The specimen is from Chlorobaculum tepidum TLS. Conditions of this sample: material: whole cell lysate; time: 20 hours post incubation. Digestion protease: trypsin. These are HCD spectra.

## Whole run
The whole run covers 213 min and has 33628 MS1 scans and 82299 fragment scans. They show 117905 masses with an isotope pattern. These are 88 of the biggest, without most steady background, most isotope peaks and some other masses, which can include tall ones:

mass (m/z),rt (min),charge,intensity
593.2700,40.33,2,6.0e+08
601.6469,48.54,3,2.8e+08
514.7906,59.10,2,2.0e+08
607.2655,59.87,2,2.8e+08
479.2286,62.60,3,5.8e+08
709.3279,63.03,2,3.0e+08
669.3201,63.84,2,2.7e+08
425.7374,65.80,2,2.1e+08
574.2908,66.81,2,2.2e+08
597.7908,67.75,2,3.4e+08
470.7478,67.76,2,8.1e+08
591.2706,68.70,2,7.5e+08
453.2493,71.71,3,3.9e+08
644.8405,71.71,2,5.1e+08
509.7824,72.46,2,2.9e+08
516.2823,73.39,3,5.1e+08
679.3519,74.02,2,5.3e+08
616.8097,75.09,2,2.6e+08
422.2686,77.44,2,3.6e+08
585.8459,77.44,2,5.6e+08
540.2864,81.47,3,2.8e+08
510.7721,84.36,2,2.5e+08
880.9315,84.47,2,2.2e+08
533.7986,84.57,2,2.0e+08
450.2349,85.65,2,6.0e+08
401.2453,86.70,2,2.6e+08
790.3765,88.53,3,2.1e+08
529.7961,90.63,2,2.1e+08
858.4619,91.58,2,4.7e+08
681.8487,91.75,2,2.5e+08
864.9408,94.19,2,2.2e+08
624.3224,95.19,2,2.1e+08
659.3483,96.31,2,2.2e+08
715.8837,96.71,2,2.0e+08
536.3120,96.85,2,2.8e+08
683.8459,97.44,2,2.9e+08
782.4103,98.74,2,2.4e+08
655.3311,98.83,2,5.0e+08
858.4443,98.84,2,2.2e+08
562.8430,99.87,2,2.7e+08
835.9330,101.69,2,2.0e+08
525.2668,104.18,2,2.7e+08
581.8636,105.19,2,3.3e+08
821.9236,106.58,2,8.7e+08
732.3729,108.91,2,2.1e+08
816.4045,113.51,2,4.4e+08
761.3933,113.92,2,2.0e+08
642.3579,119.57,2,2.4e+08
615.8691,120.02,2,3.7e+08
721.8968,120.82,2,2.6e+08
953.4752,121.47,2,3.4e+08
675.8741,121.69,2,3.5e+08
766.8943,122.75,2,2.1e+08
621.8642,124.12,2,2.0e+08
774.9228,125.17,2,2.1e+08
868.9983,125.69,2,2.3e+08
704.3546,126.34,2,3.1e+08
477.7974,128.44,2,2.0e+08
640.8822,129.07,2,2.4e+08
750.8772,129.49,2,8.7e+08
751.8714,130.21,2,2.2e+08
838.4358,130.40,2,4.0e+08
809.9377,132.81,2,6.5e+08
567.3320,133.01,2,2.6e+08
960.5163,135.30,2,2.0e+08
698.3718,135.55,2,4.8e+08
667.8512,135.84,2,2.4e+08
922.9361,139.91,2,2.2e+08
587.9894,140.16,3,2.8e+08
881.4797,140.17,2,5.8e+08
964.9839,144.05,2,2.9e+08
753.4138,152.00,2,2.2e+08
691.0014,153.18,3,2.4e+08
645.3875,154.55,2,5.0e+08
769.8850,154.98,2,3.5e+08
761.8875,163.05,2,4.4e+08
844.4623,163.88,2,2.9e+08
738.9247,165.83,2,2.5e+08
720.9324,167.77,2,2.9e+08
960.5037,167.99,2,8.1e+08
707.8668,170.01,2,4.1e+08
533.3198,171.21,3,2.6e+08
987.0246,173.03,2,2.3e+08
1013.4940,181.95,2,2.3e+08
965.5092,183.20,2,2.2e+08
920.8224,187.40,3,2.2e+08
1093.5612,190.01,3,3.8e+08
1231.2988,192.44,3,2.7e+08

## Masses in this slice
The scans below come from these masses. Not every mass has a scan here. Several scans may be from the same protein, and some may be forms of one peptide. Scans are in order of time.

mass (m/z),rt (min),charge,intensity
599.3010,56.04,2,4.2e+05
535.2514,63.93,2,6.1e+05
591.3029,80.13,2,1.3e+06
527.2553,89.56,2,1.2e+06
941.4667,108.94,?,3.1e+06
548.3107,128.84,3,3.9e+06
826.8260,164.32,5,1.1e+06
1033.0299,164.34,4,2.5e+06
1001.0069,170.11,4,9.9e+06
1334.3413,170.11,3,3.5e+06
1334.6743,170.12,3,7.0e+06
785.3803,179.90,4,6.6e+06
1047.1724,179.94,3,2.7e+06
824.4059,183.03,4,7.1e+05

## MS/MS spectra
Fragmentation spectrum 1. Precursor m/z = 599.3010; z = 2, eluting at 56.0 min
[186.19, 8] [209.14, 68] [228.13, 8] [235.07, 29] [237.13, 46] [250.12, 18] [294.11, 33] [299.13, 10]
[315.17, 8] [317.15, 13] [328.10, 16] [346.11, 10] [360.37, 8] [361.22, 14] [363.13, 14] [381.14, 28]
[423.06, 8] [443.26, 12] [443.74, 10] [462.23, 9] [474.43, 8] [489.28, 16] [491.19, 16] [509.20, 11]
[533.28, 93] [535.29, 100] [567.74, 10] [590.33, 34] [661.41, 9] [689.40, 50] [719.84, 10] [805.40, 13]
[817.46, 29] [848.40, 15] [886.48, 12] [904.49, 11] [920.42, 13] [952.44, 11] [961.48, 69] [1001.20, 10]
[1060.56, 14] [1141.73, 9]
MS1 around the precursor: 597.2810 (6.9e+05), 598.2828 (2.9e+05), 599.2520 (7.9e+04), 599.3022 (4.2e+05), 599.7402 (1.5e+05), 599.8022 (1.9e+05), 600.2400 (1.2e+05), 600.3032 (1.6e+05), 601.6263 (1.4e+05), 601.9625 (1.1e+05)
Possible peptides:
- KATAAFVQSM[+15.9949]Q: high
From: Adhesion protein, putative (CT2106, Q8KAQ0)
Fragment annotation: y2 294.11, y3 381.14, y4 509.20, b5 443.26, b6 590.33, b7 689.40, b8 817.46, b9 904.49, y3-CH4SO 317.15, y3-H2O 363.13, y4-H2O 491.19, b9-H2O 886.48, b9-H2O++ 443.74, a7 661.41, int VQS 315.17, int FVQS 462.23
Apparently also in the isolation window: HVLATEGDEVK, 2+, precursor 599.31. Ions: b2 237.13, y8 848.40, b9 952.44, y9 961.48, y10 1060.56

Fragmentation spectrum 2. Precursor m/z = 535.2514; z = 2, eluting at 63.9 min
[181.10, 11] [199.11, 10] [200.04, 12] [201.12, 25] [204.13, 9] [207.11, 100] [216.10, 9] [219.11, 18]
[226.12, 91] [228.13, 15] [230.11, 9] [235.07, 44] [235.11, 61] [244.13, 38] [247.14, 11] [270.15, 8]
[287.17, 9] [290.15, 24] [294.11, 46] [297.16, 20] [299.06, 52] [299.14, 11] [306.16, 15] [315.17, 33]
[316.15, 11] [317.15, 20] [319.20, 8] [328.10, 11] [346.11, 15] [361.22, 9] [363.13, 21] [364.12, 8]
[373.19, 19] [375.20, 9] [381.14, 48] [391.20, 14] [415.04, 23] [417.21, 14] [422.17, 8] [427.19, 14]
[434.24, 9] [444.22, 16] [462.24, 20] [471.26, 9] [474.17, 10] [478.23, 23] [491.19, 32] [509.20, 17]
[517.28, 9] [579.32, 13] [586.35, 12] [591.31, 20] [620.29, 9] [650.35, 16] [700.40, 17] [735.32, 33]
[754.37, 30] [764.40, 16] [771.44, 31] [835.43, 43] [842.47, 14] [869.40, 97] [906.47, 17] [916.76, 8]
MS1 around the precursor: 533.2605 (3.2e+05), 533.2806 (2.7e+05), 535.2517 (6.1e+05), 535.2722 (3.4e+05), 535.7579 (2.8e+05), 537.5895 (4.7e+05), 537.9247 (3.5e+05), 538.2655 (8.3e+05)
Relative to scan 1, the neutral mass is about 128.10 Da lighter. Recurring here: scan 1's y2, y3 and y4. Moved by the same mass: scan 1's b5 to 315.17 (b4 here), b6 to 462.24 (b5 here).
Possible peptides:
- ATAAFVQSM[+15.9949]Q: high
From: Adhesion protein, putative (CT2106, Q8KAQ0)
Fragment annotation: y2 294.11, y3 381.14, y4 509.20, b3 244.13, b4 315.17, b5 462.24, y2-CH4SO 230.11, y3-CH4SO 317.15, y3-H2O 363.13, y3-NH3 364.12, y4-H2O 491.19, b3-H2O 226.12, b4-H2O 297.16, b5-H2O 444.22, a4 287.17, a5 434.24, int AAF 290.15, int FVQ 375.20, int TAAF 391.20
Apparently also in the isolation window: TVDYLTSDR, 2+, precursor 535.26. Ions: b2 201.12, b3 316.15, y4 478.23, y5 591.31, y6 754.37, y7 869.40

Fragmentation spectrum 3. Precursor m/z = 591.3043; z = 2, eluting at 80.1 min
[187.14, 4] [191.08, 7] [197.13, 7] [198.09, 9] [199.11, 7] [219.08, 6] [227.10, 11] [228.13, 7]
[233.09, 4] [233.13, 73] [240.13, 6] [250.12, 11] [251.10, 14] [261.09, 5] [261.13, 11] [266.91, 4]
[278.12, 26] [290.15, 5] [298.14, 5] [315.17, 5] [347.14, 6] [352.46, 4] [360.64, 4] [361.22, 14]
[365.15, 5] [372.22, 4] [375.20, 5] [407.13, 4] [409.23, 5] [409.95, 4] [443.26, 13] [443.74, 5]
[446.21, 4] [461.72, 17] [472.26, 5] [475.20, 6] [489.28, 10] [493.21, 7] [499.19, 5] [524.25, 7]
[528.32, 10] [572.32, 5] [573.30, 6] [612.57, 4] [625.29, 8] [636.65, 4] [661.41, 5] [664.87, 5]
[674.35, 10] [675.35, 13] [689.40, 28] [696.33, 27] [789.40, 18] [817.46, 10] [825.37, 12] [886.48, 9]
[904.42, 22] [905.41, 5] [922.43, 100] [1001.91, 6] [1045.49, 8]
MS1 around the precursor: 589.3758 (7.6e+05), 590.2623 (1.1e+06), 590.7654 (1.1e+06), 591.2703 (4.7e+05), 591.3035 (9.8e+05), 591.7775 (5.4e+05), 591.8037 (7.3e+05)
Compared with scan 1, the neutral mass is about 15.99 Da lighter. The peaks in common include that scan's b5, b7 and b8. Shifted by that mass: scan 1's y2 to 278.12, y3 to 365.15, y4 to 493.21.
Possible peptides:
- KATAAFVQSMQ: high
From: Adhesion protein, putative (CT2106, Q8KAQ0)
Fragment annotation: y2 278.12, y3 365.15, y4 493.21, b4 372.22, b5 443.26, b7 689.40, b8 817.46, b8++ 409.23, y2-NH3 261.09, y3-H2O 347.14, y4-H2O 475.20, b6-H2O 572.32, b6-NH3 573.30, b9-H2O 886.48, b9-H2O++ 443.74, a7 661.41, int AAF 290.15, int VQS 315.17, int FVQ 375.20, int VQSM 446.21
Apparently also in the isolation window: M[+15.9949]LPEATFSDR, 2+, precursor 591.78. Ions: b2 261.13, y4 524.25, y5 625.29, y6 696.33, y7 825.37, y8 922.43

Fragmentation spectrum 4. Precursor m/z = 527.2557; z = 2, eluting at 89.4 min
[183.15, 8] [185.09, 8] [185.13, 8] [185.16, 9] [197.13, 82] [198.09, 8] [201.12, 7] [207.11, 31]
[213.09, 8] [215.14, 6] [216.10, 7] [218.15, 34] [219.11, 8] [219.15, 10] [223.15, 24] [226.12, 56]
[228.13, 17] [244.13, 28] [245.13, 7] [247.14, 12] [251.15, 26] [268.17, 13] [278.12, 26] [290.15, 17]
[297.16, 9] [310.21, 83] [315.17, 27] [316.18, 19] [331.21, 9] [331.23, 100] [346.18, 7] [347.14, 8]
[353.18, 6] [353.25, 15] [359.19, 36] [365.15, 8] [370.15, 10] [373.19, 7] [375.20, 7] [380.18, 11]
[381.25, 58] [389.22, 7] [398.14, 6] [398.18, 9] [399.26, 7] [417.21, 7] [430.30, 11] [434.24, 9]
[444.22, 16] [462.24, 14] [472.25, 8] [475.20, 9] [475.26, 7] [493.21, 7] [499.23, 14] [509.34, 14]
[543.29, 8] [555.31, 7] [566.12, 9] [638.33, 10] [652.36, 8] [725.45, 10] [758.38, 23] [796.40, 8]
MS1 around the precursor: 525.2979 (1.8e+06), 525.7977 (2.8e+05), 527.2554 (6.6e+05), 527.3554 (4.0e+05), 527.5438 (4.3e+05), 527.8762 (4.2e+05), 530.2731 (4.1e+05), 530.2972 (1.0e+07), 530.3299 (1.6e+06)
Compared with scan 2, the neutral mass is about 15.99 Da lighter. Shared peaks include that scan's b3, b4 and b5. Shifted by that mass: scan 2's y2 to 278.12, y3 to 365.15, y4 to 493.21.
Possible peptides:
- ATAAFVQSMQ: high
From: Adhesion protein, putative (CT2106, Q8KAQ0)
Fragment annotation: y2 278.12, y3 365.15, y4 493.21, b3 244.13, b4 315.17, b5 462.24, y3-H2O 347.14, y4-H2O 475.20, b3-H2O 226.12, b4-H2O 297.16, b5-H2O 444.22, b6-H2O 543.29, b8-H2O 758.38, a5 434.24, int AAF 290.15, int FVQ 375.20, int AAFV 389.22, b3 iso1 245.13

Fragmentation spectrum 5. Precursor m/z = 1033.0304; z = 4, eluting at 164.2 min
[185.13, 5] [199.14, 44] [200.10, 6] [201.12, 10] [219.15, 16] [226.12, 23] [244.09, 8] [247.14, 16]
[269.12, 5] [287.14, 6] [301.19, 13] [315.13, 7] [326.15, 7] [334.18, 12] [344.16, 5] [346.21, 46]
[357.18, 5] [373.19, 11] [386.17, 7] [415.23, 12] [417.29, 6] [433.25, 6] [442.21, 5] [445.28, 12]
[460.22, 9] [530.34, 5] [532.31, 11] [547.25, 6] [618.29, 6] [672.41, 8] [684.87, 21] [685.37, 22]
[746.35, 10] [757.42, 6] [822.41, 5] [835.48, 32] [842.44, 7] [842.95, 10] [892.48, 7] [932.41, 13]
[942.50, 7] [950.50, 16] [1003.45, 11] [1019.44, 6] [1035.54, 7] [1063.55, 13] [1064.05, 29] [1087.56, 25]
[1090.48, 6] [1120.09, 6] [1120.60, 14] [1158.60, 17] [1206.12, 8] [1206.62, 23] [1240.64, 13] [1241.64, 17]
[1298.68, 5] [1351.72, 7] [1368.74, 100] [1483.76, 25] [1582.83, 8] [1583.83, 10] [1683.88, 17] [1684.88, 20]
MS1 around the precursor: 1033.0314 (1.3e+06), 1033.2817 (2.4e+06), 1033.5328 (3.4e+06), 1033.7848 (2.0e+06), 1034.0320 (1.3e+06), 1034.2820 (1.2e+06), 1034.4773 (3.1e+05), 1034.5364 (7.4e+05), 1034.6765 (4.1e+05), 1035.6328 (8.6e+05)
Possible peptides:
- VVFVSPQFSSAQADAIAGDIGGQTVTVDPLAHDYAANLRK: high
From: Adhesion protein, putative (CT2106, Q8KAQ0)
Fragment annotation: y4 530.34, y5++ 301.19, y6 672.41, y7 835.48, y8 950.50, y9 1087.56, y10 1158.60, y12 1368.74, y12++ 684.87, y13 1483.76, y14 1582.83, y15 1683.88, y15++ 842.44, y17++ 942.50, y20++ 1063.55, y21++ 1120.09, y23++ 1206.12, y24++ 1241.64, b2 199.14, b3 346.21, b4 445.28, b5 532.31, b7 757.42, y12-NH3 1351.72, a4 417.29, int AI 185.13, int AQ 200.10, int TV 201.12, int VF-CO 219.15, int PQ 226.12, int AGD 244.09, int VF 247.14, int SAQ-H2O 269.12, int SAQ 287.14, int QAD 315.13, int FVS 334.18, int GGQT 344.16, int IAGD 357.18, int PQF 373.19, int AQAD 386.17, int VFVS 433.25, int SPQF 460.22, int PQFSS 547.25, int PQFSSA 618.29, y12++ iso1 685.37, y15++ iso1 842.95, y20++ iso1 1064.05, y21++ iso1 1120.60, y23++ iso1 1206.62, y14 iso1 1583.83, y15 iso1 1684.88

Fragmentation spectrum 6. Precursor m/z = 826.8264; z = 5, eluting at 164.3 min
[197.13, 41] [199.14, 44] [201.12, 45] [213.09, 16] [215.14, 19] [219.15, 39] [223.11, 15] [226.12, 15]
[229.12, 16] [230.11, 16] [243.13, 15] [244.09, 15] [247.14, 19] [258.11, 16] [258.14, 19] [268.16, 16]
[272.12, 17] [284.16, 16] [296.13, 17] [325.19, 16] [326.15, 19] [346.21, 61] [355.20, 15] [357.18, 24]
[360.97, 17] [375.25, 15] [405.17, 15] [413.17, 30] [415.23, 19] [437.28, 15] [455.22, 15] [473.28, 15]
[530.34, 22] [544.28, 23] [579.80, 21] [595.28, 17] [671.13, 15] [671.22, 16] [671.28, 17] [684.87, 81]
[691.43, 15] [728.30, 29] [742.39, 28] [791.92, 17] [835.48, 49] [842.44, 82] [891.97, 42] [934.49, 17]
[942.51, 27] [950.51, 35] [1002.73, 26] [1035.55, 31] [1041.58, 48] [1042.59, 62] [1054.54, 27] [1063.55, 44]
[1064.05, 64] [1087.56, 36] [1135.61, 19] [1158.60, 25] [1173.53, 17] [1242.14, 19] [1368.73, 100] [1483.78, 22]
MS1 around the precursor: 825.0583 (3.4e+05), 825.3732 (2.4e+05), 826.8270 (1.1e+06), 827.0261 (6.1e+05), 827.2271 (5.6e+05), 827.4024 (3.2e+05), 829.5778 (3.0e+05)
Possible peptides:
- VVFVSPQFSSAQADAIAGDIGGQTVTVDPLAHDYAANLRK via the M+1 peak: fairly high
From: Adhesion protein, putative (CT2106, Q8KAQ0)
Fragment annotation: y4 530.34, y7 835.48, y8 950.51, y9 1087.56, y9++ 544.28, y10 1158.60, y10++ 579.80, y12 1368.73, y12++ 684.87, y13++ 742.39, y14++ 791.92, y15++ 842.44, y16++ 891.97, y17++ 942.51, y20++ 1063.55, b2 199.14, b3 346.21, y20-H2O++ 1054.54, int TV 201.12, int DP 213.09, int VF-CO 219.15, int PQ 226.12, int DI 229.12, int QT 230.11, int AGD 244.09, int VF 247.14, int ADA 258.11, int VSP 284.16, int IAGD 357.18, y20++ iso1 1064.05

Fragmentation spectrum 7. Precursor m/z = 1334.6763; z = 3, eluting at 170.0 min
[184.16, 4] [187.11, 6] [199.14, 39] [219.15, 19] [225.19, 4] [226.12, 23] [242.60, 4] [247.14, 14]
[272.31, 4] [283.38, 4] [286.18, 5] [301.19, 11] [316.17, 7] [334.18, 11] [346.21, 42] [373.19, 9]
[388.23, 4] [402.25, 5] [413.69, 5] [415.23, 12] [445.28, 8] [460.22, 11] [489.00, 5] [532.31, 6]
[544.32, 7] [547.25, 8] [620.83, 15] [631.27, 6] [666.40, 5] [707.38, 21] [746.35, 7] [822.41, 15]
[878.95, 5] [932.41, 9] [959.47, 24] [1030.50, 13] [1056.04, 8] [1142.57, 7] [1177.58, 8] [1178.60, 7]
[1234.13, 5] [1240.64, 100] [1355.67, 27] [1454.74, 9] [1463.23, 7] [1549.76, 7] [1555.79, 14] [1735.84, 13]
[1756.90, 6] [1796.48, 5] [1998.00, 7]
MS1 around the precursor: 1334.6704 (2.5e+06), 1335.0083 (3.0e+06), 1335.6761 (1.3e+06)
Possible peptides:
- VVFVSPQFSSAQADAIAGDIGGQTVTVDPLAHDYAANLR via the M+1 peak: medium
- VVFVSPQFSSAQ[+0.9840]ADAIAGDIGGQTVTVDPLAHDYAANLR: very low
Deamidation and a 13C precursor both add about 1 Da.
From: Adhesion protein, putative (CT2106, Q8KAQ0)
Fragment annotation (top candidate): y3 402.25, y5 544.32, y6 707.38, y7 822.41, y8 959.47, y9 1030.50, y11 1240.64, y11++ 620.83, y12 1355.67, y13 1454.74, y14 1555.79, y19 1998.00, y20++ 1056.04, y23++ 1177.58, y24++ 1234.13, b2 199.14, b3 346.21, b4 445.28, b5 532.31, int VS 187.11, int VF-CO 219.15, int PQ 226.12, int VF 247.14, int FVS-H2O 316.17, int FVS 334.18, int PQF 373.19, int SPQF 460.22, int PQFSS 547.25

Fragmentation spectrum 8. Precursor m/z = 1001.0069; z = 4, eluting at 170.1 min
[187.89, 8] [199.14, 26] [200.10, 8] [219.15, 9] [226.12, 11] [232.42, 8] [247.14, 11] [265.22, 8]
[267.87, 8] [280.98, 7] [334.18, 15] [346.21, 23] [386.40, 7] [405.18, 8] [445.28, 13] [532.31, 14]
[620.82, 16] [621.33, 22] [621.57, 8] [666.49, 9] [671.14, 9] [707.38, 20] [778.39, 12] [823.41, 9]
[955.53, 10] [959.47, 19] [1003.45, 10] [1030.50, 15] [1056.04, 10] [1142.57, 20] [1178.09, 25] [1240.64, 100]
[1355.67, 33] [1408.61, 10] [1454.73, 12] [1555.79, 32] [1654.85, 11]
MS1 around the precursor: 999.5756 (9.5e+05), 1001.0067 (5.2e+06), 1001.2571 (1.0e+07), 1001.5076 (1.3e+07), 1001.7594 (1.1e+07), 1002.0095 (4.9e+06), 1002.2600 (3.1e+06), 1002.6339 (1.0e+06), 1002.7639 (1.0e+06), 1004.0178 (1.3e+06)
Relative to scan 5, this peptide measures about 128.09 Da lighter. The peaks in common include scan 5's b2, b3, b4 and b5. Moved by the same mass, divided by the ion's charge: scan 5's y7 to 707.38 (y6 here), y9 to 959.47 (y8 here), y10 to 1030.50 (y9 here), y12 to 1240.64 (y11 here), y12++ to 620.82 (y11++ here).
Possible peptides:
- VVFVSPQFSSAQADAIAGDIGGQTVTVDPLAHDYAANLR: fairly high
From: Adhesion protein, putative (CT2106, Q8KAQ0)
Fragment annotation: y6 707.38, y8 959.47, y9 1030.50, y11 1240.64, y11++ 620.82, y12 1355.67, y13 1454.73, y14 1555.79, y14++ 778.39, y15 1654.85, y20++ 1056.04, b2 199.14, b3 346.21, b4 445.28, b5 532.31, int AQ 200.10, int VF-CO 219.15, int PQ 226.12, int VF 247.14, int FVS 334.18, y11++ iso1 621.33

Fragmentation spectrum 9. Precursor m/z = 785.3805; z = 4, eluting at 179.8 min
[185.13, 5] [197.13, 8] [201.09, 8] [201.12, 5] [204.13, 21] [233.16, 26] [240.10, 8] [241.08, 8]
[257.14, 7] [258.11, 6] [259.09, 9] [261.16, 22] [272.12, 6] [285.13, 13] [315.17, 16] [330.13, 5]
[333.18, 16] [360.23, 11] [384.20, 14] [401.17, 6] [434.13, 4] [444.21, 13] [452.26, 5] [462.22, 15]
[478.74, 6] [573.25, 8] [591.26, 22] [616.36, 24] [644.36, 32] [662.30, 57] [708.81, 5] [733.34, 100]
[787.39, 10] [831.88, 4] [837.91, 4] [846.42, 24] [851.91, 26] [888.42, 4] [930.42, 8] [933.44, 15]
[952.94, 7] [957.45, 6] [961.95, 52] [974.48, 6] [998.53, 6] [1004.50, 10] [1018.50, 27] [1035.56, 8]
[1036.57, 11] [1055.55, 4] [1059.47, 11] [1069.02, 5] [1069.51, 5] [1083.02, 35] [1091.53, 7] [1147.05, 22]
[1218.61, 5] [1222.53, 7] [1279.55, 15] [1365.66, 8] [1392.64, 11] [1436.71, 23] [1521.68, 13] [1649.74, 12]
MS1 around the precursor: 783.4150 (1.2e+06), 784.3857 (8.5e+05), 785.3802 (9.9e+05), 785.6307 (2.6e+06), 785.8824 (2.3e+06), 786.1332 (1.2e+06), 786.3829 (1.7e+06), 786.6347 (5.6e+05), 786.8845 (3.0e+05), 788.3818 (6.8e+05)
Possible peptides:
- FLVFHPAWGYFAHEYGLEQIAAEEEGK: high
From: Adhesion protein, putative (CT2106, Q8KAQ0)
Fragment annotation: y2 204.13, y3 333.18, y4 462.22, y5 591.26, y6 662.30, y7 733.34, y8 846.42, y9 974.48, b2 261.16, b3 360.23, b5 644.36, b8 998.53, b9 1055.55, b10 1218.61, b12 1436.71, b13++ 787.39, b14++ 851.91, b15++ 933.44, b16++ 961.95, b17++ 1018.50, b18++ 1083.02, b19++ 1147.05, y3-H2O 315.17, y4-H2O 444.21, y5-H2O 573.25, y9-NH3 957.45, y9-H2O++ 478.74, b16-H2O++ 952.94, a2 233.16, a5 616.36, int IA 185.13, int AE 201.09, int EQ-H2O 240.10, int EE-H2O 241.08, int FH-CO 257.14, int EQ 258.11, int EE 259.09, int AAE 272.12, int FH 285.13, int AEE 330.13, int VFH 384.20, int AAEE 401.17

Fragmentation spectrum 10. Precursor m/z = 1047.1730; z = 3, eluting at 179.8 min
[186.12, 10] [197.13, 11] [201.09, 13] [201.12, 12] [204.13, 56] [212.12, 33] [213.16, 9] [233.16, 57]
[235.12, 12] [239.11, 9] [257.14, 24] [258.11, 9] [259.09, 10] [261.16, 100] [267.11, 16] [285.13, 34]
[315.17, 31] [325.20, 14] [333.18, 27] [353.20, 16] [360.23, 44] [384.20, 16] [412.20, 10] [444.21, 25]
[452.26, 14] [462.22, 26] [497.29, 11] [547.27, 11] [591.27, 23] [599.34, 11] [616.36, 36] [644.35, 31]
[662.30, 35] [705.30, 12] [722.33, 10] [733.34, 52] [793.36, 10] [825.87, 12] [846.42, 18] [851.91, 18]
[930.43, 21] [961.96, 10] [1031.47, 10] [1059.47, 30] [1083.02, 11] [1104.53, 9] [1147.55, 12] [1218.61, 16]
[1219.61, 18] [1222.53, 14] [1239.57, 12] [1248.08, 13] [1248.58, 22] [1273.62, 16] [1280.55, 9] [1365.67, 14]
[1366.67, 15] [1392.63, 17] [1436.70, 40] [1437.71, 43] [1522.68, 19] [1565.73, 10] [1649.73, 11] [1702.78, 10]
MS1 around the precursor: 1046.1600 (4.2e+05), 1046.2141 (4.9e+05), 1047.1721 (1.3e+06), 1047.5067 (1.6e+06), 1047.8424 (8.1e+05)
Possible peptides:
- FLVFHPAWGYFAHEYGLEQIAAEEEGK via the M+1 peak: high
From: Adhesion protein, putative (CT2106, Q8KAQ0)
Fragment annotation: y2 204.13, y3 333.18, y4 462.22, y5 591.27, y6 662.30, y7 733.34, y8 846.42, y12 1273.62, y14 1565.73, y15 1702.78, y22++ 1248.08, b2 261.16, b3 360.23, b5 644.35, b10 1218.61, b11 1365.67, b12 1436.70, b14++ 851.91, b16++ 961.96, b18++ 1083.02, y2-H2O 186.12, y3-H2O 315.17, y4-H2O 444.21, y22-NH3++ 1239.57, a2 233.16, a5 616.36, int AE 201.09, int LV 213.16, int HP 235.12, int HE-CO 239.11, int FH-CO 257.14, int EQ 258.11, int EE 259.09, int HE 267.11, int FH 285.13, int VFH 384.20, int PAWG 412.20, int LVFH 497.29, int PAWGYF 722.33, b10 iso1 1219.61, y22++ iso1 1248.58, b11 iso1 1366.67, b12 iso1 1437.71

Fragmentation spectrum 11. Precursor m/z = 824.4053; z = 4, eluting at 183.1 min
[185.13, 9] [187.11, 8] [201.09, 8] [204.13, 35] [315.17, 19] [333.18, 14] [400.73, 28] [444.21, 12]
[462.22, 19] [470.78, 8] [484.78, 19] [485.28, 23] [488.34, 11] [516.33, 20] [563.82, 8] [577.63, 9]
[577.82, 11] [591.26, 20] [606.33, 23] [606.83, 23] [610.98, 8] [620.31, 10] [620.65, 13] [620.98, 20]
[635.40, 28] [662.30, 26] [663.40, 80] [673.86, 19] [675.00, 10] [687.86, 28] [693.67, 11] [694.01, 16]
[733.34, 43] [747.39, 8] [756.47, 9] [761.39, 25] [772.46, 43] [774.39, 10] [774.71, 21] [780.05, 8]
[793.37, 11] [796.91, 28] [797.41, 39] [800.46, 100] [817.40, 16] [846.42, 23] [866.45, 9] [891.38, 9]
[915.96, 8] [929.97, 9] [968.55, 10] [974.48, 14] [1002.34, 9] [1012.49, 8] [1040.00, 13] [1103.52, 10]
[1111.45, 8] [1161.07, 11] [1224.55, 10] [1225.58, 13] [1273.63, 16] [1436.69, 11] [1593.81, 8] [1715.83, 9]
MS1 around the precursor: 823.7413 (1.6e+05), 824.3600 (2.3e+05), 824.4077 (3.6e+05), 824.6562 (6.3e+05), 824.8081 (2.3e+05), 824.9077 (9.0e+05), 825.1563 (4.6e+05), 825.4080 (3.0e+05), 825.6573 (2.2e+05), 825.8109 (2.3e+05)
Compared with scan 9, this peptide measures about 156.10 Da heavier. Shared peaks include that scan's y2, y3, y4, y5, y6, y7, y8 and y9. Shifted by that mass, divided by the ion's charge: that scan's b3 to 516.33 (b4 here), b5 to 800.46 (b6 here), b14++ to 929.97 (b15++ here), b16++ to 1040.00 (b17++ here), b18++ to 1161.07 (b19++ here).
Possible peptides:
- RFLVFHPAWGYFAHEYGLEQIAAEEEGK: high
From: Adhesion protein, putative (CT2106, Q8KAQ0)
Fragment annotation: y2 204.13, y3 333.18, y4 462.22, y5 591.26, y6 662.30, y7 733.34, y8 846.42, y9 974.48, y10 1103.52, y12 1273.63, y13 1436.69, b4 516.33, b5 663.40, b6 800.46, b6++ 400.73, b8 968.55, b8++ 484.78, b9++ 577.82, b10++ 606.33, b11++ 687.86, b12++ 761.39, b13++ 796.91, b15++ 929.97, b15+++ 620.31, b17++ 1040.00, b17+++ 693.67, b19++ 1161.07, y2-NH3 187.11, y3-H2O 315.17, y4-H2O 444.21, a4 488.34, a5 635.40, a6 772.46, int IA 185.13, int AE 201.09, b8++ iso1 485.28, b10++ iso1 606.83, b15+++ iso1 620.65, b15+++ iso2 620.98, b17+++ iso1 694.01, b13++ iso1 797.41

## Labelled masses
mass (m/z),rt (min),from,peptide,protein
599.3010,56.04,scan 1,KATAAFVQSM[+15.9949]Q,"Adhesion protein, putative (Q8KAQ0)"
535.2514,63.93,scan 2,ATAAFVQSM[+15.9949]Q,"Adhesion protein, putative (Q8KAQ0)"
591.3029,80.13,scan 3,KATAAFVQSMQ,"Adhesion protein, putative (Q8KAQ0)"
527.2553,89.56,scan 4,ATAAFVQSMQ,"Adhesion protein, putative (Q8KAQ0)"
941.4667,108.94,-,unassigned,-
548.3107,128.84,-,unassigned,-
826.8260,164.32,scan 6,VVFVSPQFSSAQADAIAGDIGGQTVTVDPLAHDYAANLRK via the M+1 peak,"Adhesion protein, putative (Q8KAQ0)"
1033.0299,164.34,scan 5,VVFVSPQFSSAQADAIAGDIGGQTVTVDPLAHDYAANLRK,"Adhesion protein, putative (Q8KAQ0)"
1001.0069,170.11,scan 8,VVFVSPQFSSAQADAIAGDIGGQTVTVDPLAHDYAANLR,"Adhesion protein, putative (Q8KAQ0)"
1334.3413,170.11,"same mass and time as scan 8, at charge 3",VVFVSPQFSSAQADAIAGDIGGQTVTVDPLAHDYAANLR,"Adhesion protein, putative (Q8KAQ0)"
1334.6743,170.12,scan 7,VVFVSPQFSSAQADAIAGDIGGQTVTVDPLAHDYAANLR via the M+1 peak (uncertain),"Adhesion protein, putative (Q8KAQ0)"
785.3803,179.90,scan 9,FLVFHPAWGYFAHEYGLEQIAAEEEGK,"Adhesion protein, putative (Q8KAQ0)"
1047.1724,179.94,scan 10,FLVFHPAWGYFAHEYGLEQIAAEEEGK via the M+1 peak,"Adhesion protein, putative (Q8KAQ0)"
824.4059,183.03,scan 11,RFLVFHPAWGYFAHEYGLEQIAAEEEGK,"Adhesion protein, putative (Q8KAQ0)"

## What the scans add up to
- Scans 1, 2, 3, 4, 5, 6, 7, 8, 9, 10 and 11: 6 peptides of Adhesion protein, putative (CT2106, Q8KAQ0). These scans cover residues 247-274 and 295-344 of its 344 residues.